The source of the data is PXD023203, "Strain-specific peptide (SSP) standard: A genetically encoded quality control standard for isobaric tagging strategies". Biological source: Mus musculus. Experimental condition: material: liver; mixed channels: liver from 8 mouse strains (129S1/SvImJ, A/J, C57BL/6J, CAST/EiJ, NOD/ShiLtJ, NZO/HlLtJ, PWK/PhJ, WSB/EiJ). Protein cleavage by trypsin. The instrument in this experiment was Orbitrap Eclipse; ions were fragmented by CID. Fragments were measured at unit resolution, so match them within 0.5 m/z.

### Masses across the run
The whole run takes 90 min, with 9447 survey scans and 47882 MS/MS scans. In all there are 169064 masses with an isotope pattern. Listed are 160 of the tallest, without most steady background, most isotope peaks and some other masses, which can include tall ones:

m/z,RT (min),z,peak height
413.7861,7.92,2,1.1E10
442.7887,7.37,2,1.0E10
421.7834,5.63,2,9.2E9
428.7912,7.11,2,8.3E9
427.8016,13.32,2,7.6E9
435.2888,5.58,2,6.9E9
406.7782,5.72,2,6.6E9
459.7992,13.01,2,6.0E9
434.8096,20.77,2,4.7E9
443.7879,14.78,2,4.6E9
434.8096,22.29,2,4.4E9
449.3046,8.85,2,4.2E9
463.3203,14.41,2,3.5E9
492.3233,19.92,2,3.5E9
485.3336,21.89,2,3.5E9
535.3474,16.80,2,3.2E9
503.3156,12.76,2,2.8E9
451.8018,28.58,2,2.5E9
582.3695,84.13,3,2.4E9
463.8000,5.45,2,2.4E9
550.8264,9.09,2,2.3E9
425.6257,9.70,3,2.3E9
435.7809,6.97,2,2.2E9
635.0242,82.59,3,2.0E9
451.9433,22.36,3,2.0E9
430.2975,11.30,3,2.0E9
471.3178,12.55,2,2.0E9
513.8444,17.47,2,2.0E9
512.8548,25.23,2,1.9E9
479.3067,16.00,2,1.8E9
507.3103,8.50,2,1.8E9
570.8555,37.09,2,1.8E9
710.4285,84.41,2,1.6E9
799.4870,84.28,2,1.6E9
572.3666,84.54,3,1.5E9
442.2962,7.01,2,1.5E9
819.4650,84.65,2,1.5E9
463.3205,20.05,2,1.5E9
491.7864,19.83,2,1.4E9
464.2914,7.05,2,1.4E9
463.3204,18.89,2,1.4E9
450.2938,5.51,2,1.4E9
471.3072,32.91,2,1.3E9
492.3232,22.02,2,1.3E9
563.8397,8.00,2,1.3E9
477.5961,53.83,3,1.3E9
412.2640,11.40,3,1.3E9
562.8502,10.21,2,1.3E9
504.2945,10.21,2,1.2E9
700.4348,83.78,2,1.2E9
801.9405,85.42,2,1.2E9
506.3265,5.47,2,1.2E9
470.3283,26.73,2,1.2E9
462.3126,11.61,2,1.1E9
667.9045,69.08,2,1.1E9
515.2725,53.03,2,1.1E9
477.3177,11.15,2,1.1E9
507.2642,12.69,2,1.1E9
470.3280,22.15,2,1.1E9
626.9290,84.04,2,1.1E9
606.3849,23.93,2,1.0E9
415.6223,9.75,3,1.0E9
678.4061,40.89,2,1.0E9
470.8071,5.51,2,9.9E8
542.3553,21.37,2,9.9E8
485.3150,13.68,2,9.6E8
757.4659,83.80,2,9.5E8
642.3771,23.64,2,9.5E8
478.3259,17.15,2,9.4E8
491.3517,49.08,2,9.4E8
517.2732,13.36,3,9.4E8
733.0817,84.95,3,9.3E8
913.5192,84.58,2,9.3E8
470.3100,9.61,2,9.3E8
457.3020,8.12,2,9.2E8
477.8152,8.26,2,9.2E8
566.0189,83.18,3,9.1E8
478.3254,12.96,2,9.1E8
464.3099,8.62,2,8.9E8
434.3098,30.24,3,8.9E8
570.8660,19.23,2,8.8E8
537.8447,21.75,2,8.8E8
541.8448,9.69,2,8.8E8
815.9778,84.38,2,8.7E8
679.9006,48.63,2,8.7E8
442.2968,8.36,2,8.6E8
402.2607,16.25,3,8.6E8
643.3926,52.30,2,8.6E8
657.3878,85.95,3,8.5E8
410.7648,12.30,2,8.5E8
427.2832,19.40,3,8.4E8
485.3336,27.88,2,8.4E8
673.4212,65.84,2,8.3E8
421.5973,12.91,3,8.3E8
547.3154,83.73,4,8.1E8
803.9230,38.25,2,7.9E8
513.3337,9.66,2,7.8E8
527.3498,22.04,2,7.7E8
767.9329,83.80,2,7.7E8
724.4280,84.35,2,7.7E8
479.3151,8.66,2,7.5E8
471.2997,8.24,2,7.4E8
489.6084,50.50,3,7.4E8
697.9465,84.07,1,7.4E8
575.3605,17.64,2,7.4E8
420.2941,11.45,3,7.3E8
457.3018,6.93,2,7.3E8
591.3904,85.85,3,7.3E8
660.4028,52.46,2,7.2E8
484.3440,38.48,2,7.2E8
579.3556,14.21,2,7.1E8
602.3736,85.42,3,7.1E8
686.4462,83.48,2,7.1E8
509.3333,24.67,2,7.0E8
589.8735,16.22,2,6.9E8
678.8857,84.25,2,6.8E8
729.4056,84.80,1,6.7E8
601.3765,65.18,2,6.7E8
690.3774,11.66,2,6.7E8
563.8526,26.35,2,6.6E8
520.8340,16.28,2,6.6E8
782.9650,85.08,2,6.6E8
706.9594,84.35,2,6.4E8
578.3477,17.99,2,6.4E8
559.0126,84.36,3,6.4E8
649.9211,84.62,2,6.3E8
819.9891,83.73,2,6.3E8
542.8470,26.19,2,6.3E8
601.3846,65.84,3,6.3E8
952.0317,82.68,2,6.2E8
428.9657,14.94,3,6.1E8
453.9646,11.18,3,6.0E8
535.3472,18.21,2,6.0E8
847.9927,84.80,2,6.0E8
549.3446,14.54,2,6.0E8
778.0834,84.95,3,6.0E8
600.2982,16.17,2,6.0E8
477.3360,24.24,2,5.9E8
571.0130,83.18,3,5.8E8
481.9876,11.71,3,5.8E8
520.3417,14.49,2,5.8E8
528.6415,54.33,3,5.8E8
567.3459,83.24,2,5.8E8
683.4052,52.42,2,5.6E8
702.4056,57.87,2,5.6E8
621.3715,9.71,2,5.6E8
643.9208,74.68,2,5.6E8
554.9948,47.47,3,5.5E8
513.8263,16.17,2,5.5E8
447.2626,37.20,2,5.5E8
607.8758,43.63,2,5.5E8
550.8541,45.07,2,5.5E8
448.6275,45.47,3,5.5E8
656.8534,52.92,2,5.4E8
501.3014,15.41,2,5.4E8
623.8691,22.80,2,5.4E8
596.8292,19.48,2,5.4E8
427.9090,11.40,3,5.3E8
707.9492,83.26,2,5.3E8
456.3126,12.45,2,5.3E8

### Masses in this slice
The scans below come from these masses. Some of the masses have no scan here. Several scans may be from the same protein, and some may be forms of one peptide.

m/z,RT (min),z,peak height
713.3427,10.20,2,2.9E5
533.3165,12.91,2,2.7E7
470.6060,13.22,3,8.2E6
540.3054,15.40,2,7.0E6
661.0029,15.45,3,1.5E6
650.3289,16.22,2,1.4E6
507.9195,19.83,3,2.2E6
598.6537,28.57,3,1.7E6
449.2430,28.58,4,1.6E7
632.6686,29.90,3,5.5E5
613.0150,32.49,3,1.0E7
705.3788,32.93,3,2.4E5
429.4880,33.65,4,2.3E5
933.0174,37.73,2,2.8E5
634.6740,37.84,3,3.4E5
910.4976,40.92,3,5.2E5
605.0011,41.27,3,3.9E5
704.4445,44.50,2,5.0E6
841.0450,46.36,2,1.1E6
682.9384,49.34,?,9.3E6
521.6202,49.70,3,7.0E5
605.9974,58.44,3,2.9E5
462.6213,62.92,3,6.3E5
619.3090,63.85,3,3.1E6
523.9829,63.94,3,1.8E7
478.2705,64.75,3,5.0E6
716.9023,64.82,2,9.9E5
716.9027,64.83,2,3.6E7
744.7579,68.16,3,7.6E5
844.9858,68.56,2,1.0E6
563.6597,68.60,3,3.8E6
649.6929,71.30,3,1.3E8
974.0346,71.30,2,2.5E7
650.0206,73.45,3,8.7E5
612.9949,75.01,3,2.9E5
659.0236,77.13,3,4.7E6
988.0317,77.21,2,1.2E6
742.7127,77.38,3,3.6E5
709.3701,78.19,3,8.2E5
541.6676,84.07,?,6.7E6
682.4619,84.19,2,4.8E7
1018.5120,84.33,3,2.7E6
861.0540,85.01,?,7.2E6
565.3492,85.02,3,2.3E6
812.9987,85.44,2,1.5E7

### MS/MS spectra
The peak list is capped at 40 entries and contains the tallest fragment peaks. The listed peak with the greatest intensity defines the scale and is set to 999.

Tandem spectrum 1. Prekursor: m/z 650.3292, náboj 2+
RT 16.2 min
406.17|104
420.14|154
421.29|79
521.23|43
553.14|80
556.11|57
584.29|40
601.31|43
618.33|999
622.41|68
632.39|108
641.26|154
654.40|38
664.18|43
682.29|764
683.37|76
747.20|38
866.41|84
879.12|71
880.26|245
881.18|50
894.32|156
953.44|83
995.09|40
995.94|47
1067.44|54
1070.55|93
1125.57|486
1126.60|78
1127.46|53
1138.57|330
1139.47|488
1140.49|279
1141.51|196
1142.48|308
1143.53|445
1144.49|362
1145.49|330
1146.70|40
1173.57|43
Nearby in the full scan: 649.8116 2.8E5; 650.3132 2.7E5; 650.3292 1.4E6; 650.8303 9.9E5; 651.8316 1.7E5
Fragment matches:
  521.23 y5
  618.33 y6 +P
  747.20 y7 +E
  894.32 y8 +F
  406.17 b1 +[+304.2071]-T
  553.14 b2 +F
  682.29 b3 +E
  866.41 b5 +PS
  953.44 b6 +S
  1125.57 b8 +GD
  601.31 y6-NH3
  664.18 b3-H2O
  654.40 a3
  641.26 precursor-H2O++
  683.37 b3 M+1
  1126.60 b8 M+1
ID: [+304.2071]-TFEPSSGDR
Conf.: 99%
Protein: Gasdermin-D (Gsdmd, Q9D8T2)

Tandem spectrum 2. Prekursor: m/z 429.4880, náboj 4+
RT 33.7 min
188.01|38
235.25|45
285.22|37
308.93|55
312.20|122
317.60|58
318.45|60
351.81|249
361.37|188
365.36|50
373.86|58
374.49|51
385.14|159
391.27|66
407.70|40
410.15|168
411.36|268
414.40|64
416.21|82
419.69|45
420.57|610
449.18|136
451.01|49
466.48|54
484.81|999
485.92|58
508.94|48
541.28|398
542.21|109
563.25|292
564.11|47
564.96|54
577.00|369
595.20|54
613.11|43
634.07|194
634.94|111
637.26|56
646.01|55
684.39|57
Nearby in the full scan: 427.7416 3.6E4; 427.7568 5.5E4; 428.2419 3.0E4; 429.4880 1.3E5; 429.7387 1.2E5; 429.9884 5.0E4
Fragment matches:
  312.20 y2 +HR
  684.39 y6
  411.36 y7++ +H
  484.81 y8++ +F
  541.28 y9++ +L
  361.37 y9+++
  577.00 y10++ +A
  385.14 y10+++
  634.07 y11++ +N
  449.18 b2 +[+304.2071]-SG
  563.25 b3 +N
  646.01 b10++
  564.11 b3 M+1
ID: [+304.2071]-SGNALFHASTLHR
Conf.: 99%
Protein: Eukaryotic translation initiation factor 3 subunit A (Eif3a, P23116)

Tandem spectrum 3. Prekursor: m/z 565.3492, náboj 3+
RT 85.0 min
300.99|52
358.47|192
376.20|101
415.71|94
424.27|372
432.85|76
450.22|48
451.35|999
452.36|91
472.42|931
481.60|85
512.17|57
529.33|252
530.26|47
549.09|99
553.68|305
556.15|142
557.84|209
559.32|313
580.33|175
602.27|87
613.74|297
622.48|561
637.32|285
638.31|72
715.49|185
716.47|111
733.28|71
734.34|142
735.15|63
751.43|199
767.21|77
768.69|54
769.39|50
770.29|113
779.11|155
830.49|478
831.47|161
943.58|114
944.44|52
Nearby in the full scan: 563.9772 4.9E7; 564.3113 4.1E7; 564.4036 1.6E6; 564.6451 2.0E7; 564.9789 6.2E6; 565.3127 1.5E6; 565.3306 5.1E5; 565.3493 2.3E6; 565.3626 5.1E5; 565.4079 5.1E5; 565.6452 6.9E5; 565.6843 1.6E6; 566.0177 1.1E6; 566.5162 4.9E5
Fragment matches:
  451.35 y1 +K[+304.2071]
  580.33 y2 +E
  637.32 y3 +G
  751.43 y4 +N
  376.20 y4++
  432.85 y5++ +I
  602.27 b3 +[+304.2071]-IIA
  715.49 b4 +I
  358.47 b4++
  830.49 b5 +D
  415.71 b5++
  943.58 b6 +I
  472.42 b6++
  529.33 b7++ +N
  557.84 b8++ +G
  622.48 b9++ +E
  734.34 y4-NH3
  559.32 precursor-H2O+++
  452.36 y1 M+1
  638.31 y3 M+1
  716.47 b4 M+1
  735.15 y4-NH3 M+1
  831.47 b5 M+1
  944.44 b6 M+1
ID: [+304.2071]-IIAIDINGEK[+304.2071]
Conf.: 99%
Protein: All-trans-retinol dehydrogenase [NAD(+)] ADH4 (Adh4, Q9QYY9)

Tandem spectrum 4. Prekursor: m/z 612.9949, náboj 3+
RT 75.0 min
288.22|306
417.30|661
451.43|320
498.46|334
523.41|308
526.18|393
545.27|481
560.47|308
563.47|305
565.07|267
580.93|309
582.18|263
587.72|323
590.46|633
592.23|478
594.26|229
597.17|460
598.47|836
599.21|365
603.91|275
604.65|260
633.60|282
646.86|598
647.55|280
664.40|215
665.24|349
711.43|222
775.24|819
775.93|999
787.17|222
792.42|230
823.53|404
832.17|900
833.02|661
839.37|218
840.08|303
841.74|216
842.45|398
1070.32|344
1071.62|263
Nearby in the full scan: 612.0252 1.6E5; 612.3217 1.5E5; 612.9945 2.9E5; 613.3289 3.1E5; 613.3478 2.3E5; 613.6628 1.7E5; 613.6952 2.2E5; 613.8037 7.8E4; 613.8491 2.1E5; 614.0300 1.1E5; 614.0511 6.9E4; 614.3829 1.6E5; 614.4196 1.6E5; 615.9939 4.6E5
Fragment matches:
  288.22 y2 +IR
  417.30 y3 +E
  545.27 y4 +Q
  523.41 y8++
  587.72 y9++ +Q
  664.40 b3 +[+304.2071]-M[+15.9949]LV
  792.42 b4 +Q
  526.18 b6++ +EE
  590.46 b7++ +E
  646.86 b8++ +L
  775.24 b10++ +QE
  832.17 b11++ +I
ID: [+304.2071]-M[+15.9949]LVQEEELQEIR
Conf.: 99%
Protein: NADPH-dependent 3-keto-steroid reductase Hsd3b5 (Hsd3b5, Q61694) (or a close relative)

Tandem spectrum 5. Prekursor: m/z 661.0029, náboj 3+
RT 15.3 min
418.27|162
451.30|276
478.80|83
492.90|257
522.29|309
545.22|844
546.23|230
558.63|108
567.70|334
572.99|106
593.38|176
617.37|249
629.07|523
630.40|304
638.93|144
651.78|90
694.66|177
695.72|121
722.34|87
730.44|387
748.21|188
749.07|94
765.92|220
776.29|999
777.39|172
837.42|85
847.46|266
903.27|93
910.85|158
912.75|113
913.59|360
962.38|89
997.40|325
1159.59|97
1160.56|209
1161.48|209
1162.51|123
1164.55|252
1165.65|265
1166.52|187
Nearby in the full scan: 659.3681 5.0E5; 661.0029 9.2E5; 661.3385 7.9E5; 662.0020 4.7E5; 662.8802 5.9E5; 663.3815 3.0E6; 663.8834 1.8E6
Fragment matches:
  451.30 y1 +K[+304.2071]
  522.29 y2 +A
  593.38 y3 +A
  722.34 y4 +E
  837.42 y5 +D
  997.40 y6 +C[+57.0215]
  567.70 y7++ +H
  617.37 y8++ +V
  748.21 b4
  847.46 b5 +V
  492.90 b6++ +H
  572.99 b7++ +C[+57.0215]
  630.40 b8++ +D
  694.66 b9++ +E
  730.44 b10++ +A
  765.92 b11++ +A
  749.07 b4 M+1
ID: [+304.2071]-DAQEVHC[+57.0215]DEAAK[+304.2071]
Conf.: 99%
Protein: Biotinidase (Btd, Q8CIF4)

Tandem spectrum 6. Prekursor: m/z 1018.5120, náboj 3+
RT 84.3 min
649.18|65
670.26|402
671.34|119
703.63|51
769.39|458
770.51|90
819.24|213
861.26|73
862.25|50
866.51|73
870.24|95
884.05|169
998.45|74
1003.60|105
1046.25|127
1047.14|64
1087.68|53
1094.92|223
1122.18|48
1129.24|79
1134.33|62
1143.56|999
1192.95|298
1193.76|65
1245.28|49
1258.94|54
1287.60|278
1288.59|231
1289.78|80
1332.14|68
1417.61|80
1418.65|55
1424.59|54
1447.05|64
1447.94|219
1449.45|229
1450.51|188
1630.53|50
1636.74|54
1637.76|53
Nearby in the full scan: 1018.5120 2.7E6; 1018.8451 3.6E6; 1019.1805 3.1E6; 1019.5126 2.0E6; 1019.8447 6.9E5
Fragment matches:
  1287.60 y8
  1424.59 y9 +H
  1636.74 y11 +PD
  819.24 y11++
  1046.25 y15++
  1094.92 y16++ +P
  1143.56 y17++ +P
  1332.14 y20++ +YDV
  670.26 b3 +[+304.2071]-SYD
  769.39 b4 +V
  866.51 b5 +P
  1417.61 b10
  884.05 b13++ +PDH
  1087.68 b16++ +PFY
  1192.95 b18-H2O++ or y18++
  671.34 b3 M+1
  1418.65 b10 M+1
  1637.76 y11 M+1
ID: [+304.2071]-SYDVPPPPMEPDHPFYS[+27.9949]NISK[+304.2071]
Conf.: 50%
Runners-up: [+304.2071]-SYDVPPPPMEPDHPFYSNIS[+27.9949]K[+304.2071], probability 35%; something unlisted, probability 15%
Too few site-determining ions to place the modification firmly.
Protein: Phosphoglycerate mutase 1 (Pgam1, Q9DBJ1)

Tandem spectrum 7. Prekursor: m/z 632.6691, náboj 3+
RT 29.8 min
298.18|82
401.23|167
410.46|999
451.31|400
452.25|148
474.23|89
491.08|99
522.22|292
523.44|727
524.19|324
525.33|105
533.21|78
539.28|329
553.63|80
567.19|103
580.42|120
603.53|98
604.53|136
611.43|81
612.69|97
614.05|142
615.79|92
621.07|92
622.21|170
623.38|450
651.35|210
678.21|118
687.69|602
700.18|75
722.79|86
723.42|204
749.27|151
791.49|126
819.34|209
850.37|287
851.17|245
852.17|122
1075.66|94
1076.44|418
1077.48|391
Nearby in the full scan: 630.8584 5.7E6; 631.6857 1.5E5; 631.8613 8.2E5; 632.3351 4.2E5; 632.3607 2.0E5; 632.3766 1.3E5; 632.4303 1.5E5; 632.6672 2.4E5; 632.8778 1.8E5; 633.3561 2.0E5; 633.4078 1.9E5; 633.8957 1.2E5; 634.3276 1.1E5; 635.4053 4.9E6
Fragment matches:
  451.31 y1 +K[+304.2071]
  522.22 y2 +A
  651.35 y3 +E
  819.34 y5 +PA
  410.46 y5++
  523.44 y7++ +PE
  491.08 b2 +[+304.2071]-DA
  749.27 b4 +EE
  850.37 b5 +T
  1076.44 b7 +PE
  687.69 b10++ +PAE
  722.79 b11++ +A
  678.21 b10-H2O++
  452.25 y1 M+1
ID: [+304.2071]-DAEETPEPAEAK[+304.2071] with an M+1 precursor
Conf.: 99%
Protein: Serine/threonine-protein phosphatase 6 regulatory subunit 3 (Ppp6r3, Q922D4)

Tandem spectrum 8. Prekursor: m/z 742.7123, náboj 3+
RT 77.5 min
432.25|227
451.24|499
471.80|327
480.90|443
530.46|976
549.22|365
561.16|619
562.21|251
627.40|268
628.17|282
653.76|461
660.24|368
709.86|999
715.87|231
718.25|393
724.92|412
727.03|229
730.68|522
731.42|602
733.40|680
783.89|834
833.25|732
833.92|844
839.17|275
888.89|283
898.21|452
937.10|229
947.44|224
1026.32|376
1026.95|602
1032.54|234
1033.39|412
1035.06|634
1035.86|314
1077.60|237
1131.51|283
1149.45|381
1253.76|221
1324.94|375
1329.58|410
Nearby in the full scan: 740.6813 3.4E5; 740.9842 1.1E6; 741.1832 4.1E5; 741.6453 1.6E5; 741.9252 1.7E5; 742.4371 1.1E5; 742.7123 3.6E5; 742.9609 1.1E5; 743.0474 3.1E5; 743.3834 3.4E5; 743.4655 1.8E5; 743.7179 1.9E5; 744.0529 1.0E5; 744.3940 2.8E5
Fragment matches:
  432.25 y3 +QER
  561.16 y4 +E
  660.24 y5 +V
  1149.45 y9
  1077.60 b7
  653.76 b9++ +QT
  718.25 b10++ +E
  783.89 b11++ +M
  833.92 b12++ +V
  898.21 b13++ +E
  1026.95 b15++ +QE
  1131.51 y9-H2O
  888.89 b13-H2O++
ID: [+304.2071]-EQTLTTVQTEMVEQER
Conf.: 90%
Protein: Golgb1 protein (Golgb1, B2RWW2)

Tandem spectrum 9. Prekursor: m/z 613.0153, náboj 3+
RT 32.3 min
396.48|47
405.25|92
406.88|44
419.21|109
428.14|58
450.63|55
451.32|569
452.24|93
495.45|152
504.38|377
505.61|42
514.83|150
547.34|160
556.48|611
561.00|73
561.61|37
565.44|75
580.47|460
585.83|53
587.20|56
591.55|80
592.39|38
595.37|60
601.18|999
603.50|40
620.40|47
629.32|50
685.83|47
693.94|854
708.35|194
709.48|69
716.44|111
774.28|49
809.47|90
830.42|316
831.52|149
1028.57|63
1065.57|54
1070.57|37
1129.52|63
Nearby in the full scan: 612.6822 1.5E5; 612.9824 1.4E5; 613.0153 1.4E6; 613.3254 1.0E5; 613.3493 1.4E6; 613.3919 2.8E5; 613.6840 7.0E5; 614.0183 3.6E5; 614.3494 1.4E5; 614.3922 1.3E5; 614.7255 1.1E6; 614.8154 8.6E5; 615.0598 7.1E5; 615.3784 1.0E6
Fragment matches:
  451.32 y1 +K[+304.2071]
  580.47 y2 +E
  708.35 y3 +Q
  809.47 y4 +T
  405.25 y4++
  504.38 y6++ +PT
  419.21 b1 +[+304.2071]-N
  716.44 b4 +PVT
  830.42 b5 +N
  1028.57 b7 +PT
  514.83 b7++
  1129.52 b8 +T
  565.44 b8++
  629.32 b9++ +Q
  693.94 b10++ +E
  495.45 y6-H2O++
  406.88 b5-H2O++
  556.48 b8-H2O++
  620.40 b9-H2O++
  452.24 y1 M+1
  709.48 y3 M+1
  831.52 b5 M+1
ID: [+304.2071]-NPVTNPTTQEK[+304.2071]
Conf.: 99%
Protein: Solute carrier organic anion transporter family member 1B2 (Slco1b2, Q9JJL3)

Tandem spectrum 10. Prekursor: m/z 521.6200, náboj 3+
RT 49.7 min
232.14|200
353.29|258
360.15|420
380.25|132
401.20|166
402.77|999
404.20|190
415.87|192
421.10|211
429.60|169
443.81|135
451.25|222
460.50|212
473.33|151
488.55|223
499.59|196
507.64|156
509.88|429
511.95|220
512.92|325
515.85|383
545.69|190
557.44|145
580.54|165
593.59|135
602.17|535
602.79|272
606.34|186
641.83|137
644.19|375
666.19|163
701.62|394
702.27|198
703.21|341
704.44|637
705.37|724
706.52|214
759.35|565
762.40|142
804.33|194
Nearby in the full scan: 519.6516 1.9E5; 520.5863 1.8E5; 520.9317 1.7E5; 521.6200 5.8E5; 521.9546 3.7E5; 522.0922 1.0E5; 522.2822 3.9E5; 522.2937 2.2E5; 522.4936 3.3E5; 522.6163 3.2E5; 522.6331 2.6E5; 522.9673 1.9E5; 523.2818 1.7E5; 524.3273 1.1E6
Fragment matches:
  232.14 y2 +GR
  360.15 y3 +Q
  473.33 y4 +I
  644.19 y6 +GN
  759.35 y7 +D
  380.25 y7++
  429.60 y8++ +V
  580.54 y11++ +SDV
  404.20 b1 +[+304.2071]-V
  606.34 b3 +SD
  705.37 b4 +V
  804.33 b5 +V
  460.50 b6++ +D
  545.69 b8++ +GN
  602.17 b9++ +I
  451.25 b6-H2O++
  515.85 precursor-H2O+++
  706.52 b4 M+1
ID: [+304.2071]-VSDVVDGNIQGR
Conf.: 99%
Protein: Gasdermin-D (Gsdmd, Q9D8T2)

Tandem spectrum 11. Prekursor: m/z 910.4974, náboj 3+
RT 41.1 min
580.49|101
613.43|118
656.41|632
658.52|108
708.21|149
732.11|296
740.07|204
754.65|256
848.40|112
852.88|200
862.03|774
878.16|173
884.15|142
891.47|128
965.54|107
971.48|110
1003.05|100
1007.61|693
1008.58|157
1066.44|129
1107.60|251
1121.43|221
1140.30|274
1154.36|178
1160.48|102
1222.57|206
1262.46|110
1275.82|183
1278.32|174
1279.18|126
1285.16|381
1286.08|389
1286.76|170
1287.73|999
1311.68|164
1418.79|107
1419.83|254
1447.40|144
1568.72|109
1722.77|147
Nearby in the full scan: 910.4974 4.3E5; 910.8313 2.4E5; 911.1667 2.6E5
Against scan 9, this peptide measures about 892.45 Da heavier. The peaks in common include scan 9's y2 and y3. Moved by the same mass, divided by the ion's charge: scan 9's b1 to 1311.68 (b6 here), b5 to 1722.77 (b10 here), b10++ to 1140.30 (b15++ here).
Fragment matches:
  580.49 y2 +EK[+304.2071]
  708.21 y3 +Q
  1007.61 y6 +PTT
  1121.43 y7 +N
  1222.57 y8 +T
  1418.79 y10 +PV
  1311.68 b6
  656.41 b6++
  754.65 b8++ +PV
  1722.77 b10 +TN
  862.03 b10++
  1140.30 b15++
  852.88 b10-H2O++
  1066.44 b14-H2O++
  1008.58 y6 M+1
ID: [+304.2071]-TDEDK[+304.2071]NPVTNPTTQEK[+304.2071]
Conf.: 90%
Protein: Solute carrier organic anion transporter family member 1B2 (Slco1b2, Q9JJL3)

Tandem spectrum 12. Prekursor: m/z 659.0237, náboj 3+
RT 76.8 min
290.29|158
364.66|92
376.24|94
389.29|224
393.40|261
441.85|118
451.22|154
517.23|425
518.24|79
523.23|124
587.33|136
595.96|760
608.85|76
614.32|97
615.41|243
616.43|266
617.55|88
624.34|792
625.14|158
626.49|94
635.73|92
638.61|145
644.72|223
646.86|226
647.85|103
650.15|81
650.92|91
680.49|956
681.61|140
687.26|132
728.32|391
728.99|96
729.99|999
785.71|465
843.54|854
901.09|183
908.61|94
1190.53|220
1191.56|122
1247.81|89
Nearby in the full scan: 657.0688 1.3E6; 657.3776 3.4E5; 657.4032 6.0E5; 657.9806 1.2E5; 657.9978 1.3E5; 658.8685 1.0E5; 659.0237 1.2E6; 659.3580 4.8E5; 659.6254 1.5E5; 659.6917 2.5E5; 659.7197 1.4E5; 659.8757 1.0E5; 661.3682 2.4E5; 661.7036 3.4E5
Fragment matches:
  290.29 y2 +DR
  389.29 y3 +V
  517.23 y4 +Q
  616.43 y5 +V
  687.26 y6 +A
  1190.53 y10
  595.96 y10++
  1247.81 y11 +G
  624.34 y11++
  376.24 b1 +[+304.2071]-A
  615.41 b4 +PAA
  728.32 b5 +I
  785.71 b6 +G
  393.40 b6++
  441.85 b7++ +P
  523.23 b8++ +Y
  644.72 b10++ +S[+27.9949]Q
  680.49 b11++ +A
  729.99 b12++ +V
  843.54 b14++ +QV
  901.09 b15++ +D
  518.24 y4 M+1
  617.55 y5 M+1
  1191.56 y10 M+1
ID: [+304.2071]-APAAIGPYS[+27.9949]QAVQVDR
Conf.: 85%
Runners-up: something unlisted, probability 15%
Protein: 2-iminobutanoate/2-iminopropanoate deaminase (Rida, P52760)

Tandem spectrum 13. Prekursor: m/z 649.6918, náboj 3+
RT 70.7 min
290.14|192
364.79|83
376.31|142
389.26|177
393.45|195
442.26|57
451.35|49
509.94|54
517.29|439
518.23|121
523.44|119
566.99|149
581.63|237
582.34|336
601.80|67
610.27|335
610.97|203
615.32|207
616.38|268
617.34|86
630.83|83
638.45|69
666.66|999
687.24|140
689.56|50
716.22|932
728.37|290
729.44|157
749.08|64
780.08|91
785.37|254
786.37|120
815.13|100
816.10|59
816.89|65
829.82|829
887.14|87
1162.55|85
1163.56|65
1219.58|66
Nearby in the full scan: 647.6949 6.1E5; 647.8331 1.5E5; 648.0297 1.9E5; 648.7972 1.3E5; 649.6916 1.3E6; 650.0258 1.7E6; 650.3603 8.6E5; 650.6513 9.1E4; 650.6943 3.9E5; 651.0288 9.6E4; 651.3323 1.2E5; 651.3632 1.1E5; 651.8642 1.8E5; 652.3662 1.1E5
Relative to scan 12, the neutral mass is about 28.00 Da lighter. The peaks in common include that scan's b6, b6++, b8++, y2, y3, y4, y5 and y6. Shifted by that mass, divided by the ion's charge: that scan's b10++ to 630.83, b12++ to 716.22, b14++ to 829.82, b15++ to 887.14, y10 to 1162.55.
Fragment matches:
  290.14 y2 +DR
  389.26 y3 +V
  517.29 y4 +Q
  616.38 y5 +V
  687.24 y6 +A
  1162.55 y10
  581.63 y10++
  1219.58 y11 +G
  610.27 y11++
  376.31 b1 +[+304.2071]-A
  615.32 b4 +PAA
  728.37 b5 +I
  364.79 b5++
  785.37 b6 +G
  393.45 b6++
  523.44 b8++ +PY
  566.99 b9++ +S
  630.83 b10++ +Q
  716.22 b12++ +AV
  780.08 b13++ +Q
  829.82 b14++ +V
  887.14 b15++ +D
  666.66 b11++ or y12++
  518.23 y4 M+1
  617.34 y5 M+1
  729.44 b5 M+1
  1163.56 y10 M+1
ID: [+304.2071]-APAAIGPYSQAVQVDR
Conf.: 99%
Protein: 2-iminobutanoate/2-iminopropanoate deaminase (Rida, P52760)

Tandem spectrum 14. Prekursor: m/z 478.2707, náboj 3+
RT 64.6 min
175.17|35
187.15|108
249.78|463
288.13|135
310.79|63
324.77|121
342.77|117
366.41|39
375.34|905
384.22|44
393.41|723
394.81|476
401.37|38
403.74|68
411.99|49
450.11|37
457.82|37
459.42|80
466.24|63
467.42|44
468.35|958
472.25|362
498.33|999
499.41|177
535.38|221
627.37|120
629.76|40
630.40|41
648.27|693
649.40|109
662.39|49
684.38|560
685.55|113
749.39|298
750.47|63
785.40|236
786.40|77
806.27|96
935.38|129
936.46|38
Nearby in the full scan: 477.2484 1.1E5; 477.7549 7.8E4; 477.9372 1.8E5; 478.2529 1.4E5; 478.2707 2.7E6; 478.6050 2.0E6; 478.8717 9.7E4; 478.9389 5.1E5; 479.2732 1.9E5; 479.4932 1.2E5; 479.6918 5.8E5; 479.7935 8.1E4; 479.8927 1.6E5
Fragment matches:
  175.17 y1 +R
  288.13 y2 +I
  401.37 y3 +L
  498.33 y4 +P
  249.78 y4++
  627.37 y5 +E
  684.38 y6 +G
  342.77 y6++
  785.40 y7 +T
  393.41 y7++
  535.38 b2 +[+304.2071]-DD
  648.27 b3 +I
  324.77 b3++
  749.39 b4 +T
  375.34 b4++
  806.27 b5 +G
  403.74 b5++
  935.38 b6 +E
  468.35 b6++
  629.76 b9++ +PLI
  394.81 b5-H2O++
  459.42 b6-H2O++
  472.25 precursor-H2O+++
  499.41 y4 M+1
  649.40 b3 M+1
  685.55 y6 M+1
  750.47 b4 M+1
  786.40 y7 M+1
  936.46 b6 M+1
ID: [+304.2071]-DDITGEPLIR
Conf.: 99%
Protein: Adenylate kinase 2, mitochondrial (Ak2, Q9WTP6)

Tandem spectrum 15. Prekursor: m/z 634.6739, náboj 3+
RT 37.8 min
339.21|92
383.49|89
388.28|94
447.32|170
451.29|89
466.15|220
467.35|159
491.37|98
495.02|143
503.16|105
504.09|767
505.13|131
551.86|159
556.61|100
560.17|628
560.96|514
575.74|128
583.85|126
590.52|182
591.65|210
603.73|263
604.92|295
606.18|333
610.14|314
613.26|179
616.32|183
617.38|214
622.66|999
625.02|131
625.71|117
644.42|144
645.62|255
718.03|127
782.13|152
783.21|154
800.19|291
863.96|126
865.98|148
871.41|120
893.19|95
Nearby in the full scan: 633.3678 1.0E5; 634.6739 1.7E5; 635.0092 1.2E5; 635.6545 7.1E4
Fragment matches:
  466.15 y3 +YQR
  504.09 b7++
  560.17 b8++ +L
  800.19 b12++
  863.96 b13++ +Q
  451.29 a2
ID: [+304.2071]-SSSQAQILSTQYQR with an M+1 precursor
Conf.: 60%
Runners-up: something unlisted, probability 40%
Protein: Golgb1 protein (Golgb1, B2RWW2), if the peptide is right

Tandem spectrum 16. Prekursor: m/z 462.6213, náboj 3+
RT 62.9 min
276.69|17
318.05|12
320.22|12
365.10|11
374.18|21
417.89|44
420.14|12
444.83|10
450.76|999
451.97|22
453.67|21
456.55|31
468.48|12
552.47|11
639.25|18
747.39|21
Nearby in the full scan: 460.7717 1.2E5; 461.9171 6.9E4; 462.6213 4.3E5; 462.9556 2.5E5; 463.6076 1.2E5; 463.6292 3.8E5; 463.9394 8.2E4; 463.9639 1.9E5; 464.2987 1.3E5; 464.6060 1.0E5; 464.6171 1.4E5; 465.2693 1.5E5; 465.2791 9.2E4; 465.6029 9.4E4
Fragment matches:
  747.39 b4
  374.18 b4++
  417.89 b5++ +S
  456.55 precursor-H2O+++
ID: [+304.2071]-LESLSTK[+304.2071]
Conf.: 90%
Protein: Perilipin-2 (Plin2, P43883)

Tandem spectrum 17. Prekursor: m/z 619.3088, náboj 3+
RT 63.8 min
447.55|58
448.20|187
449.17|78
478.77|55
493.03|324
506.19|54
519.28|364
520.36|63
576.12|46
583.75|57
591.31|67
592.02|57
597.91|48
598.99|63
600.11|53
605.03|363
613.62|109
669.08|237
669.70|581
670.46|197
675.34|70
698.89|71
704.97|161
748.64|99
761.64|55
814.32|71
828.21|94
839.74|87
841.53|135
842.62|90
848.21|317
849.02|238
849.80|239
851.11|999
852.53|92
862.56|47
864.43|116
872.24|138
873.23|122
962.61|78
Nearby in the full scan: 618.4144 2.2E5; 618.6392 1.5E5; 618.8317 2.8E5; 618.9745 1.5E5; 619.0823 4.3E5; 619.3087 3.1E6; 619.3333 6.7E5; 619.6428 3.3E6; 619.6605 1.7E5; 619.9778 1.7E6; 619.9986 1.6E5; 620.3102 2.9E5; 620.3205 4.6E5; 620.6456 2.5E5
Fragment matches: nothing assigned
ID: no confident match

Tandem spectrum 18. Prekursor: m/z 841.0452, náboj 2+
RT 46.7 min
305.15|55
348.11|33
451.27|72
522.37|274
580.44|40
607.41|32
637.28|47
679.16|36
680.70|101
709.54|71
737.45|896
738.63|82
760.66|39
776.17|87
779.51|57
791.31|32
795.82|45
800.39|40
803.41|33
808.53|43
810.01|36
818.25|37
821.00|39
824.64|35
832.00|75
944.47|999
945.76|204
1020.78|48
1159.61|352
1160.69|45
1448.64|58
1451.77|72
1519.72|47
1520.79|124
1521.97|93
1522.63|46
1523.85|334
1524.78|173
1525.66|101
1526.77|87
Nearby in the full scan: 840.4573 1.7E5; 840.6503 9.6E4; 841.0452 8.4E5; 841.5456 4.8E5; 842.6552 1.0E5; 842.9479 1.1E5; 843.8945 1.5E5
Fragment matches:
  451.27 y1 +K[+304.2071]
  522.37 y2 +A
  637.28 y3 +D
  944.47 y6 +PPL
  737.45 b1 +[+304.2071]-K[+304.2071]
  1159.61 b5
  580.44 b5++
  709.54 a1
  832.00 precursor-H2O++
  738.63 b1 M+1
  1160.69 b5 M+1
ID: [+304.2071]-K[+304.2071]PPLDAK[+304.2071]
Conf.: 85%
Runners-up: something unlisted, probability 15%
Protein: Glutathione S-transferase A2 (Gsta2, P10648)

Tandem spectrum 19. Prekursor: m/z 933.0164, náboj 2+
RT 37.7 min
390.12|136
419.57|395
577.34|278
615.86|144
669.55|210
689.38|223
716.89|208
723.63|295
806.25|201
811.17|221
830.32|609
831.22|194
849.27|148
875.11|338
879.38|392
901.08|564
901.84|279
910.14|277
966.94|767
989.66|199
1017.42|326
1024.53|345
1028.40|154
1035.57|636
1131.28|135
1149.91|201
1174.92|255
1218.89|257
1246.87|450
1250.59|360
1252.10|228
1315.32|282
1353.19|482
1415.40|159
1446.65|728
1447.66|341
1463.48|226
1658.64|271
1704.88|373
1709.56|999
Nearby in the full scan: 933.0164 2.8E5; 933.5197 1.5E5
Fragment matches:
  1035.57 y6
  1250.59 y8 +TN
  1446.65 y10 +PV
  830.32 b5
  1028.40 b7 +PT
  831.22 b5 M+1
  1447.66 y10 M+1
ID: [+304.2071]-NPVTNPTT[+27.9949]QEK[+304.2071]
Conf.: 70%
Runners-up: [+304.2071]-NPVTNPT[+27.9949]TQEK[+304.2071], probability 15%; something unlisted, probability 15%
Too few site-determining ions to place the modification firmly.
Protein: Solute carrier organic anion transporter family member 1B2 (Slco1b2, Q9JJL3)

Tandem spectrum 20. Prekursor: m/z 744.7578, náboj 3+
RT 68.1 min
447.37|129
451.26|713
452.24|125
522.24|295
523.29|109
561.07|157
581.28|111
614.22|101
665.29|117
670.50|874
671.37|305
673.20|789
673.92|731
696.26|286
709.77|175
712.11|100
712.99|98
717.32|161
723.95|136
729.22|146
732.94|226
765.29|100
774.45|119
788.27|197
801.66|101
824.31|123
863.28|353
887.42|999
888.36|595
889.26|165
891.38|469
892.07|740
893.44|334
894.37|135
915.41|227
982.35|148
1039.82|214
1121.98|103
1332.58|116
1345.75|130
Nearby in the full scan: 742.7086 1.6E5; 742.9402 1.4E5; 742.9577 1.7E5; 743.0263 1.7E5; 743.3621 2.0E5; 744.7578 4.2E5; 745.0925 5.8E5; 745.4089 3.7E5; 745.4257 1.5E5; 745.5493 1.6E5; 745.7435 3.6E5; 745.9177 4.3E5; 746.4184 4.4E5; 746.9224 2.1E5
Fragment matches:
  451.26 y1 +K[+304.2071]
  522.24 y2 +A
  765.29 y4 +DQ
  893.44 y5 +Q
  447.37 y5++
  561.07 y7++ +NI
  1345.75 y9 +PQ
  673.20 y9++
  915.41 y14++
  717.32 b4
  774.45 b5 +G
  887.42 b6 +L
  614.22 b9++ +PQN
  670.50 b10++ +I
  891.38 b14++
  452.24 y1 M+1
  523.29 y2 M+1
  888.36 b6 M+1
  894.37 y5 M+1
ID: [+304.2071]-VNAQGLPQNIQDQAK[+304.2071]
Conf.: 99%
Protein: Perilipin-2 (Plin2, P43883)

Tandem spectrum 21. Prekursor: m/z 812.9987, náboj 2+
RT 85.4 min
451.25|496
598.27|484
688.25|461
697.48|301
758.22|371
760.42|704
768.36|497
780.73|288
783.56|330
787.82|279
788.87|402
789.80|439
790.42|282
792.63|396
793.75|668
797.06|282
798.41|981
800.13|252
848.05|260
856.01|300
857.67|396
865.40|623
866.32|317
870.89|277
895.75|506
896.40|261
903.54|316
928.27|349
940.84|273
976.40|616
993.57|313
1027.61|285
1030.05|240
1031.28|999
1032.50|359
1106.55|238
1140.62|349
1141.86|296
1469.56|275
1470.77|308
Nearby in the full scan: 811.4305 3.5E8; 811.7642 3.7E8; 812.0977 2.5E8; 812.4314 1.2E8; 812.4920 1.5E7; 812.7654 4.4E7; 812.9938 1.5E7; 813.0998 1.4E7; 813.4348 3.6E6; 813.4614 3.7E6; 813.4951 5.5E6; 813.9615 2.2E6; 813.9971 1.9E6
Fragment matches:
  451.25 y1 +K[+304.2071]
  598.27 y2 +F
  697.48 y3 +V
  768.36 y4 +A
  865.40 y5 +P
  760.42 b4
  928.27 b6 +PA
  1027.61 b7 +V
  866.32 y5 M+1
ID: [+304.2071]-NVT[+27.9949]LPAVFK[+304.2071]
Conf.: 85%
Runners-up: something unlisted, probability 15%
Protein: Large ribosomal subunit protein uL4 (Rpl4, Q9D8E6)

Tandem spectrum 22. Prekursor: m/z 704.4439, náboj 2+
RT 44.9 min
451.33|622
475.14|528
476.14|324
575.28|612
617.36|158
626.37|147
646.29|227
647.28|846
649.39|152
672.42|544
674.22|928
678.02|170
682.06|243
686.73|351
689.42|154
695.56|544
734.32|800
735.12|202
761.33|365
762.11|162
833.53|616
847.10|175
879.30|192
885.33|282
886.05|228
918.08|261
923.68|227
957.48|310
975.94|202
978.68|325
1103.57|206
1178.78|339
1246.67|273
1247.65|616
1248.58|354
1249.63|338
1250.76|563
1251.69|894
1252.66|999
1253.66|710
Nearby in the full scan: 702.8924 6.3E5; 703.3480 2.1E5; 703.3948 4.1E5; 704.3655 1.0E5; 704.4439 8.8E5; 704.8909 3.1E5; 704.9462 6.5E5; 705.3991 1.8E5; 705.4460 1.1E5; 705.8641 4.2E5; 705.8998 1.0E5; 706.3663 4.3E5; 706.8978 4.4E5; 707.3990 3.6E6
Fragment matches:
  451.33 y1 +K[+304.2071]
  647.28 y3 +PV
  734.32 y4 +S
  833.53 y5 +V
  575.28 b3 +[+304.2071]-GNV
  674.22 b4 +V
  761.33 b5 +S
  957.48 b7 +PV
  646.29 a4
  695.56 precursor-H2O++
ID: [+304.2071]-GNVVSPVK[+304.2071]
Conf.: 99%
Protein: Pro-cathepsin H (Ctsh, P49935)

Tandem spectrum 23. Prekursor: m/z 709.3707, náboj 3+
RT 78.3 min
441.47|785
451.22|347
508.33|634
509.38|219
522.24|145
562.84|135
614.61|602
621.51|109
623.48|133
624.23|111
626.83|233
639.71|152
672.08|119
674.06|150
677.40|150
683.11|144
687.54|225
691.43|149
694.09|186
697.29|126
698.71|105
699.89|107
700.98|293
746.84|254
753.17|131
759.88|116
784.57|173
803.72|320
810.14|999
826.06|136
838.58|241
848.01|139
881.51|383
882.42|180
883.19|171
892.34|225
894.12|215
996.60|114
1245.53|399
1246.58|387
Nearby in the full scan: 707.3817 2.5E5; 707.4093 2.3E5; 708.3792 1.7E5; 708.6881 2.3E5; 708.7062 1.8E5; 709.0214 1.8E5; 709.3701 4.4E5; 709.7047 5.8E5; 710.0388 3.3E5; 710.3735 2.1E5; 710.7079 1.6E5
Fragment matches:
  451.22 y1 +K[+304.2071]
  508.33 y2 +G
  621.51 y3 +I
  784.57 y4 +Y
  881.51 y5 +P
  441.47 y5++
  1245.53 b8
  623.48 b8++
  672.08 b9++ +P
  810.14 b11++ +YI
  838.58 b12++ +G
  753.17 y10++ or b10++
  509.38 y2 M+1
  882.42 y5 M+1
ID: [+304.2071]-GIM[+15.9949]EEDSYPYIGK[+304.2071]
Conf.: 99%
Protein: Pro-cathepsin H (Ctsh, P49935)

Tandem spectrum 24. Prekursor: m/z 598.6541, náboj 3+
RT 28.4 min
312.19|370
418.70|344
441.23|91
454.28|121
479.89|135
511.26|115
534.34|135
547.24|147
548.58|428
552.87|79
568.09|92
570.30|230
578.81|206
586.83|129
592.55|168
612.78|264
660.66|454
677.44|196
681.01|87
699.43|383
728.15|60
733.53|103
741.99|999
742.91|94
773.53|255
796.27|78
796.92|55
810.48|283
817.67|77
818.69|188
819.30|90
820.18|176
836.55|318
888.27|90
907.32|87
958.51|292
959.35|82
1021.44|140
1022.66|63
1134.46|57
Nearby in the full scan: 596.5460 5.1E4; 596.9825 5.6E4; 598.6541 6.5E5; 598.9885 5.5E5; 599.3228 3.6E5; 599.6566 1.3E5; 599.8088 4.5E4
Fragment matches:
  312.19 y2 +HR
  441.23 y3 +E
  570.30 y4 +E
  699.43 y5 +E
  836.55 y6 +H
  418.70 y6++
  907.32 y7 +A
  1021.44 y8 +N
  511.26 y8++
  1134.46 y9 +L
  568.09 y9++
  681.01 y11++ +II
  547.24 b2 +[+304.2071]-EI
  660.66 b3 +I
  773.53 b4 +L
  958.51 b6 +NA
  479.89 b6++
  548.58 b7++ +H
  612.78 b8++ +E
  677.44 b9++ +E
  741.99 b10++ +E
  810.48 b11++ +H
  454.28 y7++ or y11+++
  959.35 b6 M+1
ID: [+304.2071]-EIILNAHEEEHR
Conf.: 99%
Protein: NADPH-dependent 3-keto-steroid reductase Hsd3b5 (Hsd3b5, Q61694)

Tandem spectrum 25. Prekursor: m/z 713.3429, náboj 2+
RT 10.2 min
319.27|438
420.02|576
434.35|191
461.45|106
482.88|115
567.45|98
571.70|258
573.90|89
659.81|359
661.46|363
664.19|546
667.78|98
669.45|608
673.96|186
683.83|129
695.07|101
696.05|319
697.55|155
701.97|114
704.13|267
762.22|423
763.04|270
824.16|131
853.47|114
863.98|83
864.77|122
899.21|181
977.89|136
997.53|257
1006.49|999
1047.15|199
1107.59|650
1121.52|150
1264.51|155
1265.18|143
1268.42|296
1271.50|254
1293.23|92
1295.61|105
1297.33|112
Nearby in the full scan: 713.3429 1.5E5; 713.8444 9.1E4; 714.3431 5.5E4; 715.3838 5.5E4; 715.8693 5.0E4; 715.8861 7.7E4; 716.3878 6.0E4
Fragment matches:
  319.27 y3 +SGR
  434.35 y4 +D
  664.19 y6 +TE
  1006.49 y9 +LND
  420.02 b1 +[+304.2071]-D
  762.22 b4 +LND
  1107.59 b7 +TED
  763.04 b4 M+1
ID: [+304.2071]-DLNDTEDSGR
Conf.: 90%
Protein: DNA-directed RNA polymerase I subunit RPA1 (Polr1a, O35134)

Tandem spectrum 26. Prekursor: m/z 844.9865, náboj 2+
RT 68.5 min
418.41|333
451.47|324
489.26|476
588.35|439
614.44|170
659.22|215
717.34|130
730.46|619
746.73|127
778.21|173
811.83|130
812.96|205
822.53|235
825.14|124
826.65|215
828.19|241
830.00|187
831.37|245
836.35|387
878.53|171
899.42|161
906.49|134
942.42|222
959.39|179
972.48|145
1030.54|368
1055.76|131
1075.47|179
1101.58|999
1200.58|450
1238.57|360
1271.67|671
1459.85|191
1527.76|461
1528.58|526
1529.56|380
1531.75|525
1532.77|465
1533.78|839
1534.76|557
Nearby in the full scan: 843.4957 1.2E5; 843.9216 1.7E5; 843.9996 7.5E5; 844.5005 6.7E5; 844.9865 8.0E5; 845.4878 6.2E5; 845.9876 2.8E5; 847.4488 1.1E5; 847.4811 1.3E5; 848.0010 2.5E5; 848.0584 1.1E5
Fragment matches:
  451.47 y1 +K[+304.2071]
  614.44 y2 +Y
  717.34 y3 +C
  831.37 y4 +N
  959.39 y5 +Q
  1030.54 y6 +A
  1101.58 y7 +A
  1200.58 y8 +V
  1271.67 y9 +A
  418.41 b1 +[+304.2071]-I
  489.26 b2 +A
  588.35 b3 +V
  659.22 b4 +A
  730.46 b5 +A
  972.48 b7 +QN
  1075.47 b8 +C
  1238.57 b9 +Y
  942.42 y5-NH3
  836.35 precursor-H2O++
ID: [+304.2071]-IAVAAQNCYK[+304.2071]
Conf.: 99%
Protein: Triosephosphate isomerase (Tpi1, P17751)

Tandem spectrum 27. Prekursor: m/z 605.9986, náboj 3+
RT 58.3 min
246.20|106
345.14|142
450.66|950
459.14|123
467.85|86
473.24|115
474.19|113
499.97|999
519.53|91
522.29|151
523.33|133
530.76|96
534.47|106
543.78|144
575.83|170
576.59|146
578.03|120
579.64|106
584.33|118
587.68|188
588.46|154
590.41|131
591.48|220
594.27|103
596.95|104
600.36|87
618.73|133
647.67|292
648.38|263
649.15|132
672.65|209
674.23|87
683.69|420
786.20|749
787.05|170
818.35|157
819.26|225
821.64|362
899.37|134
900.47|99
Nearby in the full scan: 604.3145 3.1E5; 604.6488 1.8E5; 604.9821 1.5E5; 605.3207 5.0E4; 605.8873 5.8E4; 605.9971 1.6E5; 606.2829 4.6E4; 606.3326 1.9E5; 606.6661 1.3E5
Fragment matches:
  246.20 y2 +AR
  345.14 y3 +V
  473.24 y4 +Q
  818.35 y7 +SEE
  459.14 y8++ +V
  899.37 b6
  499.97 b7++ +V
  672.65 b10++ +SEE
  786.20 b12++ +QV
  821.64 b13++ +A
  584.33 y5-H2O
  534.47 b8-H2O++
  900.47 b6 M+1
ID: [+304.2071]-ASPPLEVSEEQVAR
Conf.: 90%
Protein: Ubiquitin-associated domain-containing protein 2 (Ubac2, Q8R1K1)

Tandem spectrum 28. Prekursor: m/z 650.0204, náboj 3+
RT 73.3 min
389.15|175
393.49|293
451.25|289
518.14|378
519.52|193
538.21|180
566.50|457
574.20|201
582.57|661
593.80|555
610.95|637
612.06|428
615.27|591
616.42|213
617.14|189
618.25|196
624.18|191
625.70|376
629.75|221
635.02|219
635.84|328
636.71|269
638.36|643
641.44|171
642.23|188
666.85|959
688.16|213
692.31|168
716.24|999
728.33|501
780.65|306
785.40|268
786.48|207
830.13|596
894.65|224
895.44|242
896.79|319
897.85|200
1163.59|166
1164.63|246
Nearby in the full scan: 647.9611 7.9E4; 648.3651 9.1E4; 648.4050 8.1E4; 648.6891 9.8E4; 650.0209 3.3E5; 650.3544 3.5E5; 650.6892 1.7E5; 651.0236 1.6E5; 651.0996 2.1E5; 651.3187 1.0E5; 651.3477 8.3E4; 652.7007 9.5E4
Relative to scan 13, the neutral mass is about 0.99 Da heavier. Recurring here: scan 13's b4, b5, b6, b9++, b12++, b14++ and y3.
Fragment matches:
  389.15 y3 +VDR
  518.14 y4 +Q[+0.9840]
  617.14 y5 +V
  688.16 y6 +A
  1163.59 y10
  582.57 y10++
  610.95 y11++ +G
  615.27 b4
  728.33 b5 +I
  785.40 b6 +G
  566.50 b9++ +PYS
  716.24 b12++ +QAV
  780.65 b13++ +Q[+0.9840]
  830.13 b14++ +V
  616.42 b4 M+1
ID: [+304.2071]-APAAIGPYSQAVQ[+0.9840]VDR
Conf.: 95%
Runners-up: [+304.2071]-APAAIGPYSQ[+0.9840]AVQVDR, probability 5%
Too few site-determining ions to place the modification firmly.
Protein: 2-iminobutanoate/2-iminopropanoate deaminase (Rida, P52760)

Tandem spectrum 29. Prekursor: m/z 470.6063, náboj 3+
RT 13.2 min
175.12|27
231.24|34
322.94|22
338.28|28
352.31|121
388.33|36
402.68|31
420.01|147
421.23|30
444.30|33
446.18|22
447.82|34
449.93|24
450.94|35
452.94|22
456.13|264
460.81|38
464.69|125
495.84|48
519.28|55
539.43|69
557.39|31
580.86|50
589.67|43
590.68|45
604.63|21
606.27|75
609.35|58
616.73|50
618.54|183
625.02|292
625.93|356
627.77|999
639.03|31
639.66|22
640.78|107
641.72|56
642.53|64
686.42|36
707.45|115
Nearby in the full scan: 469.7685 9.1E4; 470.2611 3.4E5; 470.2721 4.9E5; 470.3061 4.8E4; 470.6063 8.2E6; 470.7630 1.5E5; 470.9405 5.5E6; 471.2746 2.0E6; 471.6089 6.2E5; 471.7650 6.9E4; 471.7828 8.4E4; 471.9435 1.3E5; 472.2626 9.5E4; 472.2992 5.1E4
Fragment matches:
  175.12 y1 +R
  420.01 y4 +STG
  519.28 y5 +V
  606.27 y6 +S
  707.45 y7 +T
  352.31 b3++ +[+304.2071]-RLE
  495.84 b6++ +TSV
  539.43 b7++ +S
  618.54 b9++ +TG
  557.39 b2-NH3
  686.42 b3-NH3
  464.69 precursor-H2O+++
ID: [+304.2071]-RLETSVSTGR
Conf.: 99%
Protein: Peroxisomal membrane protein 11A (Pex11a, Q9Z211)

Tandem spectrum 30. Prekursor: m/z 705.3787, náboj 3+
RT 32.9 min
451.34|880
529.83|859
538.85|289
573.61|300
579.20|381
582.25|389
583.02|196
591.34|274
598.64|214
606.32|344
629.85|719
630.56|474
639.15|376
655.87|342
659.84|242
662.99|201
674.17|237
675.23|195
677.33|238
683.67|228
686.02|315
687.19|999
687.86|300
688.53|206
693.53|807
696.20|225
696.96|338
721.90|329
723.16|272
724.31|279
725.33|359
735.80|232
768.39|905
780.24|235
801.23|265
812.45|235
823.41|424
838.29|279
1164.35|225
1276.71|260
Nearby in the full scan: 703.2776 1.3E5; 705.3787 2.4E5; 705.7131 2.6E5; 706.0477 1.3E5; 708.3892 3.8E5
Fragment matches:
  451.34 y1 +K[+304.2071]
  579.20 y2 +Q
  723.16 y4 +GS
  838.29 y5 +D
  598.64 y9++
  591.34 b3 +[+304.2071]-QAS
  538.85 b8++
  582.25 b9++ +S
  1276.71 b10 +L
  639.15 b10++
  696.20 b11++ +D
  725.33 b12++ +G
  768.39 b13++ +S
  529.83 b8-H2O++
  629.85 b10-H2O++
  687.19 b11-H2O++
  823.41 b14-H2O++
ID: [+304.2071]-QASPETSASLDGSQK[+304.2071]
Conf.: 99%
Protein: Golgb1 protein (Golgb1, B2RWW2)

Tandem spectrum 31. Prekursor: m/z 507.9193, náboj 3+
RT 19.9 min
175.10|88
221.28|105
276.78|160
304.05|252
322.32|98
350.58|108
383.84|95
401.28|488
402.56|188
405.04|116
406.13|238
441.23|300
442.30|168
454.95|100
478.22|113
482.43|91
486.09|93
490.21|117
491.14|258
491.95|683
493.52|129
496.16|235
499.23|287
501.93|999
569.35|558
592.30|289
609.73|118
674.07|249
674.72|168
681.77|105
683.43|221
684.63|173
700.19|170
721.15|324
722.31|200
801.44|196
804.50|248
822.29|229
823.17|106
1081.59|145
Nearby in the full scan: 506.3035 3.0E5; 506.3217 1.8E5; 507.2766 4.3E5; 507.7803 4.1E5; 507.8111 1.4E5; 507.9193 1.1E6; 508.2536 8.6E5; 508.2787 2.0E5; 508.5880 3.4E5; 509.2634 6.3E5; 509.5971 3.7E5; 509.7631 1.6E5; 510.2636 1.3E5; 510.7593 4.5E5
Fragment matches:
  175.10 y1 +R
  304.05 y2 +E
  441.23 y3 +H
  221.28 y3++
  569.35 y4 +Q
  700.19 y5 +M
  350.58 y5++
  801.44 y6 +T
  401.28 y6++
  406.13 b1 +[+304.2071]-T
  592.30 b2 +W
  721.15 b3 +E
  822.29 b4 +T
  1081.59 b6 +MQ
  609.73 b7++ +H
  674.07 b8++ +E
  501.93 precursor-H2O+++
  823.17 b4 M+1
ID: [+304.2071]-TWETMQHER
Conf.: 99%
Protein: Gasdermin-D (Gsdmd, Q9D8T2)

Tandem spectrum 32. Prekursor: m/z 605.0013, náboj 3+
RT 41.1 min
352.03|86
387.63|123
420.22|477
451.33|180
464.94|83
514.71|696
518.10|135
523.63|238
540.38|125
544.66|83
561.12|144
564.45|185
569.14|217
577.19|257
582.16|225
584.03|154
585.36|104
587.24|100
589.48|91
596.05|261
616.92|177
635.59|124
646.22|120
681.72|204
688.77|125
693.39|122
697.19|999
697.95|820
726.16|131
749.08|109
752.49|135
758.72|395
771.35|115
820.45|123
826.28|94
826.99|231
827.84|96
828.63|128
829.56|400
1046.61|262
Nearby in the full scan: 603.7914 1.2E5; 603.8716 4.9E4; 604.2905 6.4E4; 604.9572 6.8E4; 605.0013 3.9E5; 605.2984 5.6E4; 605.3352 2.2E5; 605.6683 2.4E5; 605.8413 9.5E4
Fragment matches:
  697.19 y12++
  420.22 b1 +[+304.2071]-D
  646.22 b3 +PE
  693.39 b10++
  771.35 b11++ +R
  540.38 y4-NH3
ID: [+304.2071]-DPEGAQILQERPR
Conf.: 90%
Protein: Ubiquinone biosynthesis protein COQ4 homolog, mitochondrial (Coq4, Q8BGB8)

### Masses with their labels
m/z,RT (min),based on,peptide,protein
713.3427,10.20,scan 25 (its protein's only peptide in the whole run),[+304.2071]-DLNDTEDSGR,Polr1a (rests on one peptide)
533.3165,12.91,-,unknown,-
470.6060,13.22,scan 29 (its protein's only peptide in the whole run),[+304.2071]-RLETSVSTGR,Pex11a (rests on one peptide)
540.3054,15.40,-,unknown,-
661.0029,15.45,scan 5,[+304.2071]-DAQEVHC[+57.0215]DEAAK[+304.2071],Btd
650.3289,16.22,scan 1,[+304.2071]-TFEPSSGDR,Gsdmd
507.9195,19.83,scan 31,[+304.2071]-TWETMQHER,Gsdmd
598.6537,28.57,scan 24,[+304.2071]-EIILNAHEEEHR,Hsd3b5
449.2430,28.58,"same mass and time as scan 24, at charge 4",[+304.2071]-EIILNAHEEEHR,Hsd3b5
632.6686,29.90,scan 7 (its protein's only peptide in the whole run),[+304.2071]-DAEETPEPAEAK[+304.2071] with an M+1 precursor,Ppp6r3 (rests on one peptide)
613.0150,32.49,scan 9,[+304.2071]-NPVTNPTTQEK[+304.2071],Slco1b2
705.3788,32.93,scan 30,[+304.2071]-QASPETSASLDGSQK[+304.2071],Golgb1
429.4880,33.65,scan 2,[+304.2071]-SGNALFHASTLHR,Eif3a
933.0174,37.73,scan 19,[+304.2071]-NPVTNPTT[+27.9949]QEK[+304.2071] (site uncertain),Slco1b2
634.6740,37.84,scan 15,[+304.2071]-SSSQAQILSTQYQR with an M+1 precursor (uncertain),"Golgb1, if the peptide is right"
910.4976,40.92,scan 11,[+304.2071]-TDEDK[+304.2071]NPVTNPTTQEK[+304.2071],Slco1b2
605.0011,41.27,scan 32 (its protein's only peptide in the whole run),[+304.2071]-DPEGAQILQERPR,Coq4 (rests on one peptide)
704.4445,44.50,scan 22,[+304.2071]-GNVVSPVK[+304.2071],Ctsh
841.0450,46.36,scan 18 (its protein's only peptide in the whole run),[+304.2071]-K[+304.2071]PPLDAK[+304.2071],Gsta2 (rests on one peptide)
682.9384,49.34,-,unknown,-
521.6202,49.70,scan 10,[+304.2071]-VSDVVDGNIQGR,Gsdmd
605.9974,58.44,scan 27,[+304.2071]-ASPPLEVSEEQVAR,Ubac2
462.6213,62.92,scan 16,[+304.2071]-LESLSTK[+304.2071],Plin2
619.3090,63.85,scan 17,unknown,-
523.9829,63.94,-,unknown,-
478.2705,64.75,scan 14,[+304.2071]-DDITGEPLIR,Ak2
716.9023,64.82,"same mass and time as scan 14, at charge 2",[+304.2071]-DDITGEPLIR,Ak2
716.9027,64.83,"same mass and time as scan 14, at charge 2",[+304.2071]-DDITGEPLIR,Ak2
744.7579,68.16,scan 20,[+304.2071]-VNAQGLPQNIQDQAK[+304.2071],Plin2
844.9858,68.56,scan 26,[+304.2071]-IAVAAQNCYK[+304.2071],Tpi1
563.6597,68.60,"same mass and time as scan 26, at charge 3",[+304.2071]-IAVAAQNCYK[+304.2071],Tpi1
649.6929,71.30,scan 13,[+304.2071]-APAAIGPYSQAVQVDR,Rida
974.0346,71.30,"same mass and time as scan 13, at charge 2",[+304.2071]-APAAIGPYSQAVQVDR,Rida
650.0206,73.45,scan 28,[+304.2071]-APAAIGPYSQAVQ[+0.9840]VDR (site uncertain),Rida
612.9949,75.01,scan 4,[+304.2071]-M[+15.9949]LVQEEELQEIR,Hsd3b5 (or a close relative)
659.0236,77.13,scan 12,[+304.2071]-APAAIGPYS[+27.9949]QAVQVDR,Rida
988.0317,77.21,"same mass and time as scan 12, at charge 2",[+304.2071]-APAAIGPYS[+27.9949]QAVQVDR,Rida
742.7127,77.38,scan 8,[+304.2071]-EQTLTTVQTEMVEQER,Golgb1
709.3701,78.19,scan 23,[+304.2071]-GIM[+15.9949]EEDSYPYIGK[+304.2071],Ctsh
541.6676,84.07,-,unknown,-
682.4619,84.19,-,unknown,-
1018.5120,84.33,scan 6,[+304.2071]-SYDVPPPPMEPDHPFYS[+27.9949]NISK[+304.2071] (site uncertain),Pgam1
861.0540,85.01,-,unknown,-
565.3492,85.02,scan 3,[+304.2071]-IIAIDINGEK[+304.2071],Adh4
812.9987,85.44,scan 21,[+304.2071]-NVT[+27.9949]LPAVFK[+304.2071],Rpl4

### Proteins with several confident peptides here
- Scans 1, 10 and 31: 3 peptides of Gasdermin-D (Gsdmd, Q9D8T2). These scans cover residues 83-94, 130-138 and 240-248 of its 487 residues.
- Scans 4 and 24: 2 peptides of NADPH-dependent 3-keto-steroid reductase Hsd3b5 (Hsd3b5, Q61694). These scans cover residues 22-33 and 136-147 of its 373 residues. 1 of the peptides could also come from a close relative.
- Scans 8 and 30: 2 peptides of Golgb1 protein (Golgb1, B2RWW2). These scans cover residues 1408-1423 and 2987-3001 of its 3238 residues. Scan 15 may belong here too.
- Scans 9, 11 and 19: 2 peptides of Solute carrier organic anion transporter family member 1B2 (Slco1b2, Q9JJL3). These scans cover residues 296-311 of its 689 residues.
- Scans 16 and 20: 2 peptides of Perilipin-2 (Plin2, P43883). These scans cover residues 218-224 and 328-342 of its 425 residues.
- Scans 22 and 23: 2 peptides of Pro-cathepsin H (Ctsh, P49935). These scans cover residues 124-131 and 196-208 of its 333 residues.